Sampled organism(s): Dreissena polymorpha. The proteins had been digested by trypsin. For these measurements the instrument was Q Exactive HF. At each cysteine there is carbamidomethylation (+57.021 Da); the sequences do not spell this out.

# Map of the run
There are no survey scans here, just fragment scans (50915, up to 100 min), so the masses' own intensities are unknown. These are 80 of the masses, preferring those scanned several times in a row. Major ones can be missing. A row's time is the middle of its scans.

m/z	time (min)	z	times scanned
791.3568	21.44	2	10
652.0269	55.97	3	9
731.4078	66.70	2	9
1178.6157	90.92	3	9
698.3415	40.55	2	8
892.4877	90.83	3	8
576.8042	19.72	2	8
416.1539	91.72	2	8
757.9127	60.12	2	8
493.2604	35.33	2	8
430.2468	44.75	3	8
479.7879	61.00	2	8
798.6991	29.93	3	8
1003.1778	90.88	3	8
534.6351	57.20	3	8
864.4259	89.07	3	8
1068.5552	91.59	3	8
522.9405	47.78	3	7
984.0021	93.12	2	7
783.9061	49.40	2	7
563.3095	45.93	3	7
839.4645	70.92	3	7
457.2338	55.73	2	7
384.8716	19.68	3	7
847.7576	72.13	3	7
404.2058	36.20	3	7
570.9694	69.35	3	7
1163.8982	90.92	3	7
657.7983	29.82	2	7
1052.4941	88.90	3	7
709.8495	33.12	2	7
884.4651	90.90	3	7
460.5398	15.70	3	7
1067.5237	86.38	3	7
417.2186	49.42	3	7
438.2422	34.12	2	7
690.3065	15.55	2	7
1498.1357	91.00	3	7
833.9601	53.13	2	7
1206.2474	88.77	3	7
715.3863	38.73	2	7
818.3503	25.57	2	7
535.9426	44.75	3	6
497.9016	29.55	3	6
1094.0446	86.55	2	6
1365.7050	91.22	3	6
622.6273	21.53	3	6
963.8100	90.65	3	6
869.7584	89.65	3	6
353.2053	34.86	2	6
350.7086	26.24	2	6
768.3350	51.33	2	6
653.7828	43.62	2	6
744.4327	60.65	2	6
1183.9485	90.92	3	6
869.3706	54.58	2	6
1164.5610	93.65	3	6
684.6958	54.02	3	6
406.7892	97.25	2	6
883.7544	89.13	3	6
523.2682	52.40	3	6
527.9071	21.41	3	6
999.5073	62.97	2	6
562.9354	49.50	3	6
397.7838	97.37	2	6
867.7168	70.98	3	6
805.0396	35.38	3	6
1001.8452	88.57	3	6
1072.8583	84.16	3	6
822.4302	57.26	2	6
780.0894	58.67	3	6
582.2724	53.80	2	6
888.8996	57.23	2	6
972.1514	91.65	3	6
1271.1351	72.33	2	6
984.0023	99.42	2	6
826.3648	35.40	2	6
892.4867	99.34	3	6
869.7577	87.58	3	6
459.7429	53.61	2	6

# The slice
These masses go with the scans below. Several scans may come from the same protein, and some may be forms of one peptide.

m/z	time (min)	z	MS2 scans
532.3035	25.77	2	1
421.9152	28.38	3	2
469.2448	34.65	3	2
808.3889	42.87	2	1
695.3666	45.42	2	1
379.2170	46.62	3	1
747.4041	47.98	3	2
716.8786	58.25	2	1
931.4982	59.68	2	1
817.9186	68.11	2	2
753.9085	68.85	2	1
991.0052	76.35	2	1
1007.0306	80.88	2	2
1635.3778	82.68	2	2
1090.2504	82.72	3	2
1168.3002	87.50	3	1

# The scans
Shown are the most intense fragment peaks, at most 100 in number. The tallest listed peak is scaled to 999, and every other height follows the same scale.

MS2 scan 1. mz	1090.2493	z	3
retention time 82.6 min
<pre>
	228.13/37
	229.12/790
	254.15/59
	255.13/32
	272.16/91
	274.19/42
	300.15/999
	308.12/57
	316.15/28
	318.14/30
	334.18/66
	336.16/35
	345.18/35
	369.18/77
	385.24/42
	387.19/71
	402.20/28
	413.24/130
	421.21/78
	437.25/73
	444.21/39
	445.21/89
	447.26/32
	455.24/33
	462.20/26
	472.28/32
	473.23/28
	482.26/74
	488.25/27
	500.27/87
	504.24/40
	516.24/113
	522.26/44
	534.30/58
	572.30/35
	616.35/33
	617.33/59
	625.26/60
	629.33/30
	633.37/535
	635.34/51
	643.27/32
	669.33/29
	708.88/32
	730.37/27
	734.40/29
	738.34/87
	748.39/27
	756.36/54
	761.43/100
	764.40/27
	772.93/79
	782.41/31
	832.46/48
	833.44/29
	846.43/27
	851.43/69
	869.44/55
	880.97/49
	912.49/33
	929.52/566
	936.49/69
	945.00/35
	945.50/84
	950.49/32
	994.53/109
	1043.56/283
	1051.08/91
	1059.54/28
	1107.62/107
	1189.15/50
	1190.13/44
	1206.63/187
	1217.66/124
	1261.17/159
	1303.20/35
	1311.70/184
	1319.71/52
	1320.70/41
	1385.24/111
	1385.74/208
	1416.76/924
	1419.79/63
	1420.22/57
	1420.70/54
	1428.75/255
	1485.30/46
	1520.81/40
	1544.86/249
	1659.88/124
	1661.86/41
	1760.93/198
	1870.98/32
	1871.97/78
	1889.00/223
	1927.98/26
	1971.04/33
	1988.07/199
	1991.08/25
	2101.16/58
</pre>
Fragment matches: y2 +VR at 274.19; y3 +Y at 437.25; y5 +PV at 633.37; y6 +Q at 761.43; y7 +A at 832.46; y8 +P at 929.52; y9 +N at 1043.56; y10 +Y at 1206.63; y11 +L at 1319.71; y12 +P at 1416.76; y12²⁺ at 708.88; y13 +K at 1544.86; y13²⁺ at 772.93; y14 +D at 1659.88; y15 +T at 1760.93; y15²⁺ at 880.97; y16 +Q at 1889.00; y16²⁺ at 945.00; y17 +V at 1988.07; y17²⁺ at 994.53; y18 +I at 2101.16; y18²⁺ at 1051.08; y19²⁺ +L at 1107.62; y20²⁺ +Y at 1189.15; y21²⁺ +G at 1217.66; y22²⁺ +S at 1261.17; y23²⁺ +T at 1311.70; y24²⁺ +F at 1385.24; y25²⁺ +S at 1428.75; y26²⁺ +L at 1485.30; y27²⁺ +A at 1520.81; b2 +DI at 229.12; b3 +A at 300.15; b4 +L at 413.24; b5 +S at 500.27; b7 +FT at 748.39; y5-NH3 at 616.35; y8-NH3 at 912.49; y16-H2O at 1870.98; y16-NH3 at 1871.97; y16-NH3²⁺ at 936.49; y17-NH3 at 1971.04; y23-NH3²⁺ at 1303.20; y25-NH3²⁺ at 1420.22; b5-H2O at 482.26; b6-H2O at 629.33; b7-H2O at 730.37; a3 at 272.16; a4 at 385.24; a5 at 472.28; int(VQ) at 228.13; int(SGY) at 308.12; int(SFT-H2O) at 318.14; int(GYL) at 334.18; int(SFT) at 336.16; int(TDK) at 345.18; int(SGYL) at 421.21; int(VQTD) at 444.21; int(GYLI) at 447.26; int(QTDK) at 473.23; int(PLYN) at 488.25; y24²⁺ 13C at 1385.74
Suggested sequence: DIALSFTSGYLIVQTDKPLYNPAQPVYVR (99%)
From: Uncharacterized protein (DPMN_187041, A0A9D4I8P9)

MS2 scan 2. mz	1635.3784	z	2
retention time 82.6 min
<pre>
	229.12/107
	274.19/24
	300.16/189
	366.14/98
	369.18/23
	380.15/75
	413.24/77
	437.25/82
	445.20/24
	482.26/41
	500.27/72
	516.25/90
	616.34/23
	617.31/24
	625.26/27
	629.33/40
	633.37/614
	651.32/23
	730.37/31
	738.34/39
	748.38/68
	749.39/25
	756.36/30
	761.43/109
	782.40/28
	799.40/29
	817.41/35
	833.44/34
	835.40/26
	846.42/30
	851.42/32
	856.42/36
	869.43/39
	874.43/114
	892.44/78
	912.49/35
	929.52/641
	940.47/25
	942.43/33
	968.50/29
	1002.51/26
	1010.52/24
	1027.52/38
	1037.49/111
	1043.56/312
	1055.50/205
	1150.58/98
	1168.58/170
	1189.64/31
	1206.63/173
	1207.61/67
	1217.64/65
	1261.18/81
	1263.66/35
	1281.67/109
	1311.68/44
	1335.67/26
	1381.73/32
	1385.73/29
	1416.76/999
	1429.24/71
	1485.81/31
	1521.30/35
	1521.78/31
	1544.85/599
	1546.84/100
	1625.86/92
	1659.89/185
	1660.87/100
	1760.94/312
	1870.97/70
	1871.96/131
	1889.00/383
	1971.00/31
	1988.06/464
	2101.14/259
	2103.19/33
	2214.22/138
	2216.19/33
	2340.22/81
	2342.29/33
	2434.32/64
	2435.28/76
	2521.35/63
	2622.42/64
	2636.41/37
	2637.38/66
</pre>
Fragment matches: y2 +VR at 274.19; y3 +Y at 437.25; y5 +PV at 633.37; y6 +Q at 761.43; y8 +PA at 929.52; y9 +N at 1043.56; y10 +Y at 1206.63; y12 +PL at 1416.76; y13 +K at 1544.85; y14 +D at 1659.89; y15 +T at 1760.94; y16 +Q at 1889.00; y17 +V at 1988.06; y18 +I at 2101.14; y19 +L at 2214.22; y21 +GY at 2434.32; y21²⁺ at 1217.64; y22 +S at 2521.35; y22²⁺ at 1261.18; y23 +T at 2622.42; y23²⁺ at 1311.68; b2 +DI at 229.12; b3 +A at 300.16; b4 +L at 413.24; b5 +S at 500.27; b7 +FT at 748.38; b8 +S at 835.40; b9 +G at 892.44; b10 +Y at 1055.50; b11 +L at 1168.58; b12 +I at 1281.67; b21 at 2340.22; y5-NH3 at 616.34; y8-NH3 at 912.49; y16-H2O at 1870.97; y16-NH3 at 1871.96; b5-H2O at 482.26; b6-H2O at 629.33; b7-H2O at 730.37; b8-H2O at 817.41; b9-H2O at 874.43; b10-H2O at 1037.49; b11-H2O at 1150.58; b12-H2O at 1263.66; precursor-H2O²⁺ at 1625.86
Suggested sequence: DIALSFTSGYLIVQTDKPLYNPAQPVYVR isolated at M+1 (99%)
From: Uncharacterized protein (DPMN_187041, A0A9D4I8P9)

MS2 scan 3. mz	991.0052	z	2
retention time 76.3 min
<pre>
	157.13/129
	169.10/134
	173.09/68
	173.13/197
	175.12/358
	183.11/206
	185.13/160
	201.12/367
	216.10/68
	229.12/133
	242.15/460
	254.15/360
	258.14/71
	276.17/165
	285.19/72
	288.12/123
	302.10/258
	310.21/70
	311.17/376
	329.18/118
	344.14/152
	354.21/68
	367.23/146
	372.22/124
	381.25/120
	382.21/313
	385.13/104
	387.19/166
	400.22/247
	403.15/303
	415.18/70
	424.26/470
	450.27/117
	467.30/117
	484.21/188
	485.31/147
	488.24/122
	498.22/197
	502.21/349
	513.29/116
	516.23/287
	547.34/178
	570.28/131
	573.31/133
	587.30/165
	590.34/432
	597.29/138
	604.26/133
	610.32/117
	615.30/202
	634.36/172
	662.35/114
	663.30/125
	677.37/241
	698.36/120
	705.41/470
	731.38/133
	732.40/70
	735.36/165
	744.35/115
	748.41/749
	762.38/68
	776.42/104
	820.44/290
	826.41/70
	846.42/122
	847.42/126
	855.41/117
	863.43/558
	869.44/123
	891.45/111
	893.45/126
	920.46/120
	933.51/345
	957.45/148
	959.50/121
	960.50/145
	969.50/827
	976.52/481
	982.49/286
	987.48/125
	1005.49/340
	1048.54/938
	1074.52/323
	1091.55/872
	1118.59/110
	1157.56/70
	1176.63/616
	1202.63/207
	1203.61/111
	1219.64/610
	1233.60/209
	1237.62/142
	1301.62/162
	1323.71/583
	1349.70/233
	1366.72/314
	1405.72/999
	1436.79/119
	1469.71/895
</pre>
Fragment matches: y1 +R at 175.12; y4 +PK(carb)F at 590.34; y5 +S at 677.37; y6 +A at 748.41; y7 +D at 863.43; y8 +I at 976.52; y9 +D at 1091.55; y10 +K at 1219.64; y10²⁺ at 610.32; y11 +F at 1366.72; y14²⁺ +DDL at 855.41; b2 +VT at 201.12; b4 +AD at 387.19; b5 +D at 502.21; b6 +L at 615.30; b9 +FKD at 1005.49; b10 +I at 1118.59; b11 +D at 1233.60; y4-NH3 at 573.31; y6-NH3 at 731.38; y7-NH3 at 846.42; y8-NH3 at 959.50; y9-NH3 at 1074.52; y10-NH3 at 1202.63; y11-NH3 at 1349.70; b2-H2O at 183.11; b3-H2O at 254.15; b5-H2O at 484.21; b6-H2O at 597.29; b7-H2O at 744.35; b9-H2O at 987.48; a2 at 173.13; a6 at 587.30; precursor-NH3²⁺ at 982.49; int(TAD) at 288.12; int(ADD) at 302.10; int(DDL) at 344.14; int(TADD) at 403.15; int(ADDL) at 415.18; y7-NH3 13C at 847.42; y8-NH3 13C at 960.50
Suggested sequence: VTADDLFKDIDASPK(carb)FR (85%) or something unlisted (15%)
From: Uncharacterized protein (DPMN_187041, A0A9D4I8P9)

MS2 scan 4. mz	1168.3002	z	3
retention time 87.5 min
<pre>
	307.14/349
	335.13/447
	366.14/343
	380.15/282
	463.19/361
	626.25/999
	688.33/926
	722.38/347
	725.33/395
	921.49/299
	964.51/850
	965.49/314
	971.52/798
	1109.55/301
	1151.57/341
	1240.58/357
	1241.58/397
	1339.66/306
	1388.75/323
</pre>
Fragment matches: y7 at 688.33; y10 +GIL at 971.52; b3 +GNY at 335.13; b4 +Q at 463.19; b5 +Y at 626.25; b6 +V at 725.33; a3 at 307.14
Suggested sequence: GNYQYVLAPNVIRLENEETLLVGILGNGANQK isolated at M+3 (40%) or GNYQYVLAPNVIRLEN(deam)EETLLVGILGNGANQK isolated at M+2 (10%) or GNYQYVLAPN(deam)VIRLENEETLLVGILGNGANQK isolated at M+2 (5%) or something unlisted (45%)
Deamidation and a 13C precursor both add about 1 Da.
From: Uncharacterized protein (DPMN_187041, A0A9D4I8P9), if the peptide is right

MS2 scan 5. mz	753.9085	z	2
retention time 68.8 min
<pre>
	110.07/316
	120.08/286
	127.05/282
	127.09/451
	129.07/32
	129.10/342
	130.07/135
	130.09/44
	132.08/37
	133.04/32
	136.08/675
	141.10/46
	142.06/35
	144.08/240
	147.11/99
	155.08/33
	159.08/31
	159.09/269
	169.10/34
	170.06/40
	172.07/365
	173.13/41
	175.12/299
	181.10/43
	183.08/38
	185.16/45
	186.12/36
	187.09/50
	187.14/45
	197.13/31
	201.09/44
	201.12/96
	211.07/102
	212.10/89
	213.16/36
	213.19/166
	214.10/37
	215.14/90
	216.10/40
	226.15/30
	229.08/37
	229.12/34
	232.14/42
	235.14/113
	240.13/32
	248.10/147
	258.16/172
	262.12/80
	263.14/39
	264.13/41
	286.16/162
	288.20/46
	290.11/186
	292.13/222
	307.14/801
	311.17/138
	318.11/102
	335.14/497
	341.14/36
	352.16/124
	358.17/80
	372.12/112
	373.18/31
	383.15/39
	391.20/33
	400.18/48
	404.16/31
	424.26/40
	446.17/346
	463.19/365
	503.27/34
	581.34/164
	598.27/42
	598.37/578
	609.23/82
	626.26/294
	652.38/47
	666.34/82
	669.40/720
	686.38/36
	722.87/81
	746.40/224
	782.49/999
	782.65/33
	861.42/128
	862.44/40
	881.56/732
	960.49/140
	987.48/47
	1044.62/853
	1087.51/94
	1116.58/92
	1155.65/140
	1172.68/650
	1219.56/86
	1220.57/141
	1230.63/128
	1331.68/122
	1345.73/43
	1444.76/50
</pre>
Fragment matches: y1 +R at 175.12; y2 +I at 288.20; y5 +PNV at 598.37; y6 +A at 669.40; y7 +L at 782.49; y8 +V at 881.56; y9 +Y at 1044.62; y10 +Q at 1172.68; b2 +GN at 172.07; b3 +Y at 335.14; b4 +Q at 463.19; b5 +Y at 626.26; y5-NH3 at 581.34; y6-NH3 at 652.38; y10-NH3 at 1155.65; b3-NH3 at 318.11; b4-NH3 at 446.17; b5-NH3 at 609.23; a2 at 144.08; a3 at 307.14; a5 at 598.27; int(AP-CO) at 141.10; int(AP) at 169.10; int(VL-CO) at 185.16; int(PN) at 212.10; int(VL) at 213.16; int(YV-CO) at 235.14; int(YV) at 263.14; int(YQ-CO) at 264.13; int(YQ) at 292.13; int(PNV) at 311.17; int(PNVI) at 424.26; imm. Y at 136.08
Suggested sequence: GNYQYVLAPNVIR (99%)
From: Uncharacterized protein (DPMN_187041, A0A9D4I8P9)

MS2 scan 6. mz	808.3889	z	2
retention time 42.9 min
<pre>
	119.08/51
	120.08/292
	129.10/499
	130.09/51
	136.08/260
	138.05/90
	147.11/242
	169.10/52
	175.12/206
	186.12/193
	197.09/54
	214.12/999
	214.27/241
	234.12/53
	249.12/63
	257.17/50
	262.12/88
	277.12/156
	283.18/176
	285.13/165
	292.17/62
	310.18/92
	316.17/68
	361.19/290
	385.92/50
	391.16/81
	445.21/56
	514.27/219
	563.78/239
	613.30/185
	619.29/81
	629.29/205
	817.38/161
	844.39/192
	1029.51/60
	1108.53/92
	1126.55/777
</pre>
Fragment matches: y1 +K at 147.11; y2 +Y at 310.18; y4 +GF at 514.27; y5 +N(deam) at 629.29; y7 +SQ at 844.39; y9 +GK at 1029.51; y10 +P at 1126.55; y10²⁺ at 563.78; b2 +VN at 214.12; b3 +F at 361.19; y1-H2O at 129.10; y1-NH3 at 130.09; y2-H2O at 292.17; y10-H2O at 1108.53; y11-H2O²⁺ at 619.29; b2-NH3 at 197.09; a2 at 186.12; int(NF-CO) at 234.12; int(FE-CO) at 249.12; int(NF) at 262.12; int(FE) at 277.12; int(PGK) at 283.18; int(NFE) at 391.16; int(PGKSQN(deam)) at 613.30; imm. F at 120.08; imm. Y at 136.08
Suggested sequence: VNFEPGKSQN(deam)GFYK (98%)
From: Uncharacterized protein (DPMN_187041, A0A9D4I8P9)

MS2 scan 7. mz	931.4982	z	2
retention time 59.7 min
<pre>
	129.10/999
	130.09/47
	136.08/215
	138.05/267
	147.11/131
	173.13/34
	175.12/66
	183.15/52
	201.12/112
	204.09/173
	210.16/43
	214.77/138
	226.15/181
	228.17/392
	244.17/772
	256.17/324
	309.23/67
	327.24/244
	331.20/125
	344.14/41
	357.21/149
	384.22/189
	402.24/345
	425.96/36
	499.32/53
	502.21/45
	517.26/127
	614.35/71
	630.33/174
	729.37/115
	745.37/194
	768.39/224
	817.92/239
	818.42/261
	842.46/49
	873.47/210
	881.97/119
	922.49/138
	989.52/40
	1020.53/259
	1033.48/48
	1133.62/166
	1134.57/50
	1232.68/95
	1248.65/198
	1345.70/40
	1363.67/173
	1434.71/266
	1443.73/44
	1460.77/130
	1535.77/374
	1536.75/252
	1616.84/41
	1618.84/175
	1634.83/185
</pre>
Fragment matches: y1 +K at 147.11; y2 +P at 244.17; y3 +S at 331.20; y4 +A at 402.24; y5 +D at 517.26; y7 +DI at 745.37; y8 +K at 873.47; y9 +F at 1020.53; y10 +L at 1133.62; y11 +D at 1248.65; y12 +D at 1363.67; y13 +A at 1434.71; y14 +T at 1535.77; y14²⁺ at 768.39; y15 +V at 1634.83; y15²⁺ at 817.92; y16²⁺ +K at 881.97; b2 +VK at 228.17; b3 +V at 327.24; b5 +TA at 499.32; b6 +D at 614.35; b7 +D at 729.37; b8 +L at 842.46; b9 +F at 989.52; b13 at 1460.77; b15 +AS at 1618.84; y1-H2O at 129.10; y1-NH3 at 130.09; y2-H2O at 226.15; y4-H2O at 384.22; y15-H2O at 1616.84; b2-H2O at 210.16; b3-H2O at 309.23; b13-NH3 at 1443.73; precursor-H2O²⁺ at 922.49; int(VT-CO) at 173.13; int(VT) at 201.12; int(DDL) at 344.14; int(KDI) at 357.21; y15²⁺ 13C at 818.42
Suggested sequence: VKVTADDLFKDIDASPK (99%)
From: Uncharacterized protein (DPMN_187041, A0A9D4I8P9)

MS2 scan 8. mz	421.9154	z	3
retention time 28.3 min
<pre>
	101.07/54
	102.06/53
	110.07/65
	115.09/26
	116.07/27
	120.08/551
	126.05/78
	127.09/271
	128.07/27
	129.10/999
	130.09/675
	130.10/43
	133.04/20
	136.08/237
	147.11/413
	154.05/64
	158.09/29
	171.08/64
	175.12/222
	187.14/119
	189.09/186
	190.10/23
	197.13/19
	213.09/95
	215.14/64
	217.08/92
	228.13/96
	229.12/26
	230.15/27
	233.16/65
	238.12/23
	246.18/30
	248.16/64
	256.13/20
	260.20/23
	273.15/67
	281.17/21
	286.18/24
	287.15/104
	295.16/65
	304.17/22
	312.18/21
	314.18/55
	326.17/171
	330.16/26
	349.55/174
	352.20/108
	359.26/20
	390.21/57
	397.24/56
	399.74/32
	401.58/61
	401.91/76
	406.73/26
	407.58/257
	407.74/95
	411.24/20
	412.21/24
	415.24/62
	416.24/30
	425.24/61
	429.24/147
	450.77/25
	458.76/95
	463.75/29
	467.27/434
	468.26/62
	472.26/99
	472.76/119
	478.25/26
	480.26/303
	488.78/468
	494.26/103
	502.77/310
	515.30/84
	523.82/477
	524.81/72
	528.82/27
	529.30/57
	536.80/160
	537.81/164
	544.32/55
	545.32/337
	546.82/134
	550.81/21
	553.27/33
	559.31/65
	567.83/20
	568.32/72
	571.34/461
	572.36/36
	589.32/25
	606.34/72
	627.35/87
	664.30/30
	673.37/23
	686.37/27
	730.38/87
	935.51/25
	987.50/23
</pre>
Fragment matches: y1 +K at 147.11; y2 +I at 260.20; b2 +FR at 304.17; b4 +ER at 589.32; b4²⁺ at 295.16; b5 +P at 686.37; b6²⁺ +K(carb) at 429.24; b7²⁺ +F at 502.77; b8²⁺ +I at 559.31; y1-H2O at 129.10; y1-NH3 at 130.09; y7-NH3²⁺ at 472.26; b2-NH3 at 287.15; b7-NH3 at 987.50; b7-NH3²⁺ at 494.26; b8-NH3²⁺ at 550.81; precursor-NH3³⁺ at 416.24; imm. E at 102.06; imm. F at 120.08; y1-H2O 13C at 130.10
Suggested sequence: FRERPK(carb)FIK (90%)
From: Uncharacterized protein (DPMN_187041, A0A9D4I8P9)

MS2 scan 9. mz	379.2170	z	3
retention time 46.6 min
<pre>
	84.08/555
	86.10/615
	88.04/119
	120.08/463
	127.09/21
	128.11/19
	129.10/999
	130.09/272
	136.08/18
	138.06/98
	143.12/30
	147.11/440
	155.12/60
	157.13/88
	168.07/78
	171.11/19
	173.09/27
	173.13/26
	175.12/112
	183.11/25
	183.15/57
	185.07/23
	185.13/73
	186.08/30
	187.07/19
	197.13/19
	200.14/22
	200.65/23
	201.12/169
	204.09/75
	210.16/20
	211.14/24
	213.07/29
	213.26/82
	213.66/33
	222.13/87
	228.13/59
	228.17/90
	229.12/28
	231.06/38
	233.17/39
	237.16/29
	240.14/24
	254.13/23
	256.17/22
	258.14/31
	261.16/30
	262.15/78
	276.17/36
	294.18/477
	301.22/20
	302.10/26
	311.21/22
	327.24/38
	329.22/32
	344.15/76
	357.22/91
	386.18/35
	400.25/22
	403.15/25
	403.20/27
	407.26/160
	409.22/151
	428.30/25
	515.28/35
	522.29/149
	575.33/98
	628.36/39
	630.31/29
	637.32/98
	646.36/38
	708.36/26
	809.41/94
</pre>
Compared with scan 7, this peptide measures about 726.35 Da lighter. The peaks in common include scan 7's b2, b3 and y1. Moved by the same mass: that scan's y9 to 294.18 (y2 here), y10 to 407.26 (y3 here), y11 to 522.29 (y4 here), y12 to 637.32 (y5 here), y13 to 708.36 (y6 here).
Fragment matches: y1 +K at 147.11; y2 +F at 294.18; y3 +L at 407.26; y4 +D at 522.29; y5 +D at 637.32; y6 +A at 708.36; y7 +T at 809.41; b2 +VK at 228.17; b3 +V at 327.24; y1-H2O at 129.10; y1-NH3 at 130.09; y2-H2O at 276.17; b2-H2O at 210.16; b2-NH3 at 211.14; b3-H2O²⁺ at 155.12; int(TA) at 173.09; int(VT-CO) at 173.13; int(VT-H2O) at 183.11; int(AD) at 187.07; int(VT) at 201.12; int(DL) at 229.12; int(DD) at 231.06; int(LF-CO) at 233.17; int(LF) at 261.16; int(ADD) at 302.10; int(KVT-H2O) at 311.21; int(KVT) at 329.22; int(DDL) at 344.15; int(KVTA) at 400.25; int(TADD) at 403.15; imm. K-NH3 at 84.08; imm. L/I at 86.10; imm. D at 88.04; imm. F at 120.08
Suggested sequence: VKVTADDLFK (99%)
From: Uncharacterized protein (DPMN_187041, A0A9D4I8P9)

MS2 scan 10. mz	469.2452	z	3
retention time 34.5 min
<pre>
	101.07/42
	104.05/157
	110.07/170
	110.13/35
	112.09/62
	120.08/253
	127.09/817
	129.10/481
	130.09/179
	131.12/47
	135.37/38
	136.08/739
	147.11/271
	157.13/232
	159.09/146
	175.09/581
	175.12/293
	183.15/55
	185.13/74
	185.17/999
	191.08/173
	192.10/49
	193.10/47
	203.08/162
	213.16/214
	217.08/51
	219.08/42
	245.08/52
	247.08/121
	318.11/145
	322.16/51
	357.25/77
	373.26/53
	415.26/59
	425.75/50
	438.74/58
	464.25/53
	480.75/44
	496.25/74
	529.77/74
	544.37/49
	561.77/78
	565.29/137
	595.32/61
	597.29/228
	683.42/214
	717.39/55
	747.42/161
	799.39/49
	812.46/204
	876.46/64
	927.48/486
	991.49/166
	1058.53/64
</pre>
Fragment matches: y1 +K at 147.11; y3 +PI at 357.25; y6 +SM(ox)R at 747.42; y7 +E at 876.46; y7²⁺ at 438.74; y8 +D at 991.49; y8²⁺ at 496.25; y9²⁺ +M at 561.77; y10²⁺ +A at 597.29; b2 +VL at 213.16; y1-H2O at 129.10; y1-NH3 at 130.09; y6-CH4SO at 683.42; y7-CH4SO at 812.46; y8-CH4SO at 927.48; y8-CH4SO²⁺ at 464.25; y9-CH4SO at 1058.53; y9-CH4SO²⁺ at 529.77; y10-CH4SO²⁺ at 565.29; a2 at 185.17; int(AMD) at 318.11; imm. M at 104.05; imm. R-NH3 at 112.09
Suggested sequence: VLAMDESM(ox)RPIK (99%)
From: Uncharacterized protein (DPMN_187041, A0A9D4I8P9)

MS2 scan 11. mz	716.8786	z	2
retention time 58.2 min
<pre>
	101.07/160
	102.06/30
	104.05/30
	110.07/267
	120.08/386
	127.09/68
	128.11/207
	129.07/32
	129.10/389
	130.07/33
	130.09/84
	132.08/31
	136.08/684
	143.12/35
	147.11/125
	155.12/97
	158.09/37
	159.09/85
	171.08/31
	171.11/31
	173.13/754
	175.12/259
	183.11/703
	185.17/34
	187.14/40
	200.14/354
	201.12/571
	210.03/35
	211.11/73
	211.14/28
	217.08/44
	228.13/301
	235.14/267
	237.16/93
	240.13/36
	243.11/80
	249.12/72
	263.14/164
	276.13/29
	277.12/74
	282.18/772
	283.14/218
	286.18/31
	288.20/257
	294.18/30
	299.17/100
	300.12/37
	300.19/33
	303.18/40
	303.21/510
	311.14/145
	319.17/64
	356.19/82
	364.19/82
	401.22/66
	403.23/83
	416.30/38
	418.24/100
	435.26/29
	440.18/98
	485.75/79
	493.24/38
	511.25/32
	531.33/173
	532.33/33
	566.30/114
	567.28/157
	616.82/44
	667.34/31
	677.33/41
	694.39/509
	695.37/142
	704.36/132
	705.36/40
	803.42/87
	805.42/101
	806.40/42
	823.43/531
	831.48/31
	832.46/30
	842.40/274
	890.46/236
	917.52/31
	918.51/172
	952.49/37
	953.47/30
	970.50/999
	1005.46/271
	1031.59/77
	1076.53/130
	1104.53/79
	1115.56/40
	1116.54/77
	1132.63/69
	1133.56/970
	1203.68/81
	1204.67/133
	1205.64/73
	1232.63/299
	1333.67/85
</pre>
Fragment matches: y1 +K at 147.11; y2 +R at 303.21; y3 +D at 418.24; y4 +L at 531.33; y5 +Y at 694.39; y6 +E at 823.43; y7 +F at 970.50; y7²⁺ at 485.75; y8 +Y at 1133.56; y8²⁺ at 567.28; y9 +V at 1232.63; y9²⁺ at 616.82; y10 +T at 1333.67; y10²⁺ at 667.34; b2 +VT at 201.12; b3 +V at 300.19; y1-H2O at 129.10; y1-NH3 at 130.09; y2-NH3 at 286.18; y3-NH3 at 401.22; y6-H2O at 805.42; y6-NH3 at 806.40; y7-H2O at 952.49; y7-NH3 at 953.47; y8-H2O at 1115.56; y8-NH3 at 1116.54; b2-H2O at 183.11; b3-H2O at 282.18; a2 at 173.13; int(VY-CO) at 235.14; int(FE-CO) at 249.12; int(VY) at 263.14; int(FE) at 277.12; int(YF-CO) at 283.14; int(YF) at 311.14; int(TVY) at 364.19; int(YFE) at 440.18; int(TVYF) at 511.25; imm. E at 102.06; imm. F at 120.08; imm. Y at 136.08
Suggested sequence: VTVYFEYLDRK (99%)
From: Uncharacterized protein (DPMN_187041, A0A9D4I8P9)

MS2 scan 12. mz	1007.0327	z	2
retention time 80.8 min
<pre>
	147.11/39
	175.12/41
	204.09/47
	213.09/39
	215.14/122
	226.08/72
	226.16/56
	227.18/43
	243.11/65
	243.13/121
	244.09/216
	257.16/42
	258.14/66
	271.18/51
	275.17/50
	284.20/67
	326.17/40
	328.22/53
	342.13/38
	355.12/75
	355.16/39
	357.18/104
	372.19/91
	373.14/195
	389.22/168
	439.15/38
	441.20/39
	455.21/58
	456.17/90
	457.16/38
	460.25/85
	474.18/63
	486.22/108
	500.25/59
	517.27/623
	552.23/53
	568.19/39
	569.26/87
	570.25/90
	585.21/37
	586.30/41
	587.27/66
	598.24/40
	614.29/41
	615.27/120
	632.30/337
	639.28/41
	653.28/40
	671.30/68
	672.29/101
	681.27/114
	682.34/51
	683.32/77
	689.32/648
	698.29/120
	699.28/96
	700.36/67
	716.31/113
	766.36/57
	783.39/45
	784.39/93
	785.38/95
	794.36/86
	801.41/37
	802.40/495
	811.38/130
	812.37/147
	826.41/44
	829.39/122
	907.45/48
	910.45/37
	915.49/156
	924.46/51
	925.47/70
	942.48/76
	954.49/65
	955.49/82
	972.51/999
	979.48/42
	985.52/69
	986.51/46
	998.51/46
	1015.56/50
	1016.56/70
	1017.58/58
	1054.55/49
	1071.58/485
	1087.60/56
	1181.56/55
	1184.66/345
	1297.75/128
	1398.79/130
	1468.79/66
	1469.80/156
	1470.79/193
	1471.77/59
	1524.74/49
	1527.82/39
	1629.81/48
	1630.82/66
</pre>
Fragment matches: y1 +K at 147.11; y2 +Q at 275.17; y3 +N at 389.22; y4 +A at 460.25; y5 +G at 517.27; y6 +N(deam) at 632.30; y7 +G at 689.32; y8 +L at 802.40; y9 +I at 915.49; y10 +G at 972.51; y11 +V at 1071.58; y12 +L at 1184.66; y13 +L at 1297.75; y14 +T at 1398.79; b2 +LE at 243.13; b3 +N at 357.18; b4 +E at 486.22; b5 +E at 615.27; b6 +T at 716.31; b7 +L at 829.39; b8 +L at 942.48; y2-H2O at 257.16; y2-NH3 at 258.14; y3-NH3 at 372.19; y5-NH3 at 500.25; y8-NH3 at 785.38; y10-NH3 at 955.49; y11-NH3 at 1054.55; b6-H2O at 698.29; b6-NH3 at 699.28; b7-H2O at 811.38; b7-NH3 at 812.37; b8-H2O at 924.46; a2 at 215.14; a5 at 587.27; precursor-NH3²⁺ at 998.51; int(EN-H2O) at 226.08; int(LL) at 227.18; int(NQ) at 243.11; int(EN) at 244.09; int(GIL) at 284.20; int(TLL) at 328.22; int(ENE) at 373.14; int(NEET) at 474.18
Suggested sequence: LENEETLLVGILGN(deam)GANQK (99%)
From: Uncharacterized protein (DPMN_187041, A0A9D4I8P9)

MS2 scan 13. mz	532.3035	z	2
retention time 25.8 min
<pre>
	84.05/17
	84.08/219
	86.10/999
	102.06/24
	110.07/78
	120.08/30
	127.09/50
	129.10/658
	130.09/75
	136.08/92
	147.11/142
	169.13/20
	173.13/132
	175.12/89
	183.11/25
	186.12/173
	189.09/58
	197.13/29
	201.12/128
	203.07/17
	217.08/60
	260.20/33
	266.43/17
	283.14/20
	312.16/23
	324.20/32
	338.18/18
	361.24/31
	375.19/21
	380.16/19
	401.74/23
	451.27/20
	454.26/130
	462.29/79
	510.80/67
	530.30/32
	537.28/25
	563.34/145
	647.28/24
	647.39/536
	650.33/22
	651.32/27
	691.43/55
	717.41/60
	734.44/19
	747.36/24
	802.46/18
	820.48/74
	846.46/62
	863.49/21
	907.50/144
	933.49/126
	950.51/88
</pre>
Fragment matches: y1 +K at 147.11; y2 +I at 260.20; y3 +T at 361.24; y4 +T at 462.29; y5 +T at 563.34; y6 +K(carb) at 734.44; y7 +E at 863.49; y8 +S at 950.51; b2 +IS at 201.12; y1-H2O at 129.10; y1-NH3 at 130.09; y6-NH3 at 717.41; y7-NH3 at 846.46; y8-NH3 at 933.49; b2-H2O at 183.11; b3-H2O at 312.16; a2 at 173.13; int(SE-CO) at 189.09; int(SE) at 217.08; imm. E-H2O at 84.05; imm. K-NH3 at 84.08; imm. L/I at 86.10; imm. E at 102.06
Suggested sequence: ISEK(carb)TTTIK (85%) or something unlisted (15%)
From: Uncharacterized protein (DPMN_187041, A0A9D4I8P9)

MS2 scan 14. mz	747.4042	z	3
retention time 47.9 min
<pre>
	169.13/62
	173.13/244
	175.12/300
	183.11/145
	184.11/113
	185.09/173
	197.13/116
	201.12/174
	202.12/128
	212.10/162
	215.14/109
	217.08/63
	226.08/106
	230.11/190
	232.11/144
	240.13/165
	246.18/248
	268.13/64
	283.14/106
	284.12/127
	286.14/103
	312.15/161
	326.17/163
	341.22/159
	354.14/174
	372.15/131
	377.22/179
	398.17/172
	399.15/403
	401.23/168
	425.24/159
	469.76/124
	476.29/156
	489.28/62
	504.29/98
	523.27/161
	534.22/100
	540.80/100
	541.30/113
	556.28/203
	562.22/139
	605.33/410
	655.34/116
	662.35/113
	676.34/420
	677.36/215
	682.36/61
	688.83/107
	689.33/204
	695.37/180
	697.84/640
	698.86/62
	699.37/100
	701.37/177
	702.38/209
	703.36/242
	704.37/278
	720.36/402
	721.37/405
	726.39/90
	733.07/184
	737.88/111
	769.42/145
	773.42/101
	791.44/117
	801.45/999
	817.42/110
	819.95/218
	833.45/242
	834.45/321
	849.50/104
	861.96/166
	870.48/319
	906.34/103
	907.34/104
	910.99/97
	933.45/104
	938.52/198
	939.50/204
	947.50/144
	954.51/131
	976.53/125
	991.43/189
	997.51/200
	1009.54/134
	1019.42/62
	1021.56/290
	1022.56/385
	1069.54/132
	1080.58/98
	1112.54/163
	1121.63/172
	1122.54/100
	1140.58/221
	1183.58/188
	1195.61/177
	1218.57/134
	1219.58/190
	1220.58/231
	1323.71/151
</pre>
Fragment matches: y2 +VK at 246.18; y3 +M at 377.22; y4 +V at 476.29; y5 +E at 605.33; y7 +PV at 801.45; y7²⁺ at 401.23; y8 +H at 938.52; y8²⁺ at 469.76; y9 +A at 1009.54; y10 +A at 1080.58; y10²⁺ at 540.80; y11 +D at 1195.61; y12 +K at 1323.71; y12²⁺ at 662.35; y14²⁺ +TI at 769.42; y15²⁺ +T at 819.95; y16²⁺ +T at 870.48; b2 +IS at 201.12; b6 at 703.36; y16-NH3²⁺ at 861.96; y17-NH3²⁺ at 947.50; b2-H2O at 183.11; b3-H2O at 312.15; a2 at 173.13; int(PVE) at 326.17; int(PVEV) at 425.24; int(PVEVM) at 556.28; y10²⁺ 13C at 541.30
Suggested sequence: ISEK(carb)TTTIKDAAHPVEVMVK (90%)
From: a variant or close relative of Uncharacterized protein (DPMN_187041, A0A9D4I8P9)

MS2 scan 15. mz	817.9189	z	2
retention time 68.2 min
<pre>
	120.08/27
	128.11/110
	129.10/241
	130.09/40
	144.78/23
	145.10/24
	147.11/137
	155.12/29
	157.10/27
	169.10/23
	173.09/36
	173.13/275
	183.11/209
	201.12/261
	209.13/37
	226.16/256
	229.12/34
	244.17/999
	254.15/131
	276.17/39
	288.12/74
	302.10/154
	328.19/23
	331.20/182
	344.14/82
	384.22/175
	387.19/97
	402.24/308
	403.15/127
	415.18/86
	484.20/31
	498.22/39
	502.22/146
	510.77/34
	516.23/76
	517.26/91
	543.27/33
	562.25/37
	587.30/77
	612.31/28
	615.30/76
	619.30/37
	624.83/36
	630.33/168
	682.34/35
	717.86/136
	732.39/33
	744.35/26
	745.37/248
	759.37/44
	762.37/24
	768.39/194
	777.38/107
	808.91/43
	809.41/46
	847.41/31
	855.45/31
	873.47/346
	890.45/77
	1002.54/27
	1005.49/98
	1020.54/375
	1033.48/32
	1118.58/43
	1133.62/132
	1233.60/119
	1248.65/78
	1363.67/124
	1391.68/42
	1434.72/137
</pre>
Compared with scan 7, the neutral mass is about 227.16 Da lighter. Shared peaks include scan 7's y7, y8, y9, y10, y11, y12, y13 and y14²⁺. Shifted by that mass: that scan's b6 to 387.19 (b4 here), b7 to 502.22 (b5 here), b8 to 615.30 (b6 here), b9 to 762.37 (b7 here), b13 to 1233.60 (b11 here).
Fragment matches: y1 +K at 147.11; y2 +P at 244.17; y3 +S at 331.20; y4 +A at 402.24; y5 +D at 517.26; y7 +DI at 745.37; y8 +K at 873.47; y9 +F at 1020.54; y9²⁺ at 510.77; y10 +L at 1133.62; y11 +D at 1248.65; y11²⁺ at 624.83; y12 +D at 1363.67; y12²⁺ at 682.34; y13 +A at 1434.72; y13²⁺ at 717.86; y14²⁺ +T at 768.39; b2 +VT at 201.12; b4 +AD at 387.19; b5 +D at 502.22; b6 +L at 615.30; b7 +F at 762.37; b9 +KD at 1005.49; b10 +I at 1118.58; b11 +D at 1233.60; b13 +AS at 1391.68; y1-H2O at 129.10; y1-NH3 at 130.09; y2-H2O at 226.16; y4-H2O at 384.22; y8-H2O at 855.45; y9-H2O at 1002.54; y14-H2O²⁺ at 759.37; b2-H2O at 183.11; b3-H2O at 254.15; b5-H2O at 484.20; b7-H2O at 744.35; a2 at 173.13; a6 at 587.30; precursor-H2O²⁺ at 808.91; precursor-NH3²⁺ at 809.41; int(TA-CO) at 145.10; int(TA) at 173.09; int(DL) at 229.12; int(FK) at 276.17; int(TAD) at 288.12; int(ADD) at 302.10; int(DDL) at 344.14; int(TADD) at 403.15; int(ADDL) at 415.18; imm. F at 120.08
Suggested sequence: VTADDLFKDIDASPK (99%)
From: Uncharacterized protein (DPMN_187041, A0A9D4I8P9)

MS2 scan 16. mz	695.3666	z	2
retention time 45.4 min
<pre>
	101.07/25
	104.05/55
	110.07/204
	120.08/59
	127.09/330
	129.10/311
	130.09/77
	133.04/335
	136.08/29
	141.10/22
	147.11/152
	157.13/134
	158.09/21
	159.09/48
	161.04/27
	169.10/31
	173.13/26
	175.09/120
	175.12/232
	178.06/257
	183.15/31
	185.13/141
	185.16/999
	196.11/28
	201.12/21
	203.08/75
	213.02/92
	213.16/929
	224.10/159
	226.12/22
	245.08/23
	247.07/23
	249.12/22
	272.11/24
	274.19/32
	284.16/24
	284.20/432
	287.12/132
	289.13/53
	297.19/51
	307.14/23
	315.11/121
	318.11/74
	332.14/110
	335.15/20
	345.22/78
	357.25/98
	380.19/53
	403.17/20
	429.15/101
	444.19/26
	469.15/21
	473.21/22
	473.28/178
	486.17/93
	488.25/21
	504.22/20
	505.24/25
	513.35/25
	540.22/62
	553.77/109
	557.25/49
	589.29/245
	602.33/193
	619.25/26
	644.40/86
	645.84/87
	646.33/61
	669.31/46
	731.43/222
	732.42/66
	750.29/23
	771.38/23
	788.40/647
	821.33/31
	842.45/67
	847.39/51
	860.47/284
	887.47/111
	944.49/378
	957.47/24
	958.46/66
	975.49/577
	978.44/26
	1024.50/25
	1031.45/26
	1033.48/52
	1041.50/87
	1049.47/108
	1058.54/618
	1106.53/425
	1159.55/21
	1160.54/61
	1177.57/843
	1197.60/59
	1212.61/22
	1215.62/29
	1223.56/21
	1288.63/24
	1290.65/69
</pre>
Relative to scan 10, the neutral mass is about 16.00 Da lighter. The peaks in common include that scan's b2, y1 and y3. Shifted by that mass, divided by the ion's charge: that scan's y7 to 860.47, y8 to 975.49, y8²⁺ to 488.25, y9²⁺ to 553.77, y10²⁺ to 589.29.
Fragment matches: y1 +K at 147.11; y3 +PI at 357.25; y4 +R at 513.35; y5 +M at 644.40; y7 +ES at 860.47; y8 +D at 975.49; y8²⁺ at 488.25; y9 +M at 1106.53; y9²⁺ at 553.77; y10 +A at 1177.57; y10²⁺ at 589.29; y11 +L at 1290.65; b2 +VL at 213.16; b3 +A at 284.20; b9 at 1033.48; y1-H2O at 129.10; y1-NH3 at 130.09; y7-H2O at 842.45; y8-H2O at 957.47; y8-NH3 at 958.46; y10-H2O at 1159.55; y10-NH3 at 1160.54; a2 at 185.16; int(LA-CO) at 157.13; int(AM-CO) at 175.09; int(LA) at 185.13; int(AM) at 203.08; int(DE) at 245.08; int(MD) at 247.07; int(AMD) at 318.11; int(ESMR) at 504.22; imm. M at 104.05
Suggested sequence: VLAMDESMRPIK (99%)
From: Uncharacterized protein (DPMN_187041, A0A9D4I8P9)

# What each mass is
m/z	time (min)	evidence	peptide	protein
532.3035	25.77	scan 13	ISEK(carb)TTTIK	Uncharacterized protein (A0A9D4I8P9)
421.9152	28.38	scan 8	FRERPK(carb)FIK	Uncharacterized protein (A0A9D4I8P9)
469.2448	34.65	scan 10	VLAMDESM(ox)RPIK	Uncharacterized protein (A0A9D4I8P9)
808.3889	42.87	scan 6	VNFEPGKSQN(deam)GFYK	Uncharacterized protein (A0A9D4I8P9)
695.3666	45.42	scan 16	VLAMDESMRPIK	Uncharacterized protein (A0A9D4I8P9)
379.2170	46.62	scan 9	VKVTADDLFK	Uncharacterized protein (A0A9D4I8P9)
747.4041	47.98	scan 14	ISEK(carb)TTTIKDAAHPVEVMVK	a variant or close relative of Uncharacterized protein (A0A9D4I8P9)
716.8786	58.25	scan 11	VTVYFEYLDRK	Uncharacterized protein (A0A9D4I8P9)
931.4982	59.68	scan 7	VKVTADDLFKDIDASPK	Uncharacterized protein (A0A9D4I8P9)
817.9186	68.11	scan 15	VTADDLFKDIDASPK	Uncharacterized protein (A0A9D4I8P9)
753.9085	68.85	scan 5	GNYQYVLAPNVIR	Uncharacterized protein (A0A9D4I8P9)
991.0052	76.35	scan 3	VTADDLFKDIDASPK(carb)FR	Uncharacterized protein (A0A9D4I8P9)
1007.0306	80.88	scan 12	LENEETLLVGILGN(deam)GANQK	Uncharacterized protein (A0A9D4I8P9)
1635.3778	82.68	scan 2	DIALSFTSGYLIVQTDKPLYNPAQPVYVR isolated at M+1	Uncharacterized protein (A0A9D4I8P9)
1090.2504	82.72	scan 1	DIALSFTSGYLIVQTDKPLYNPAQPVYVR	Uncharacterized protein (A0A9D4I8P9)
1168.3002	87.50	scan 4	GNYQYVLAPNVIRLENEETLLVGILGNGANQK isolated at M+3 (only a guess)	Uncharacterized protein (A0A9D4I8P9), if the peptide is right

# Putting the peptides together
- Scans 1, 2, 3, 5, 6, 7, 8, 9, 10, 11, 12, 13, 14, 15 and 16: 13 peptides of Uncharacterized protein (DPMN_187041, A0A9D4I8P9) or of its close relatives. Scan 4 may belong here too.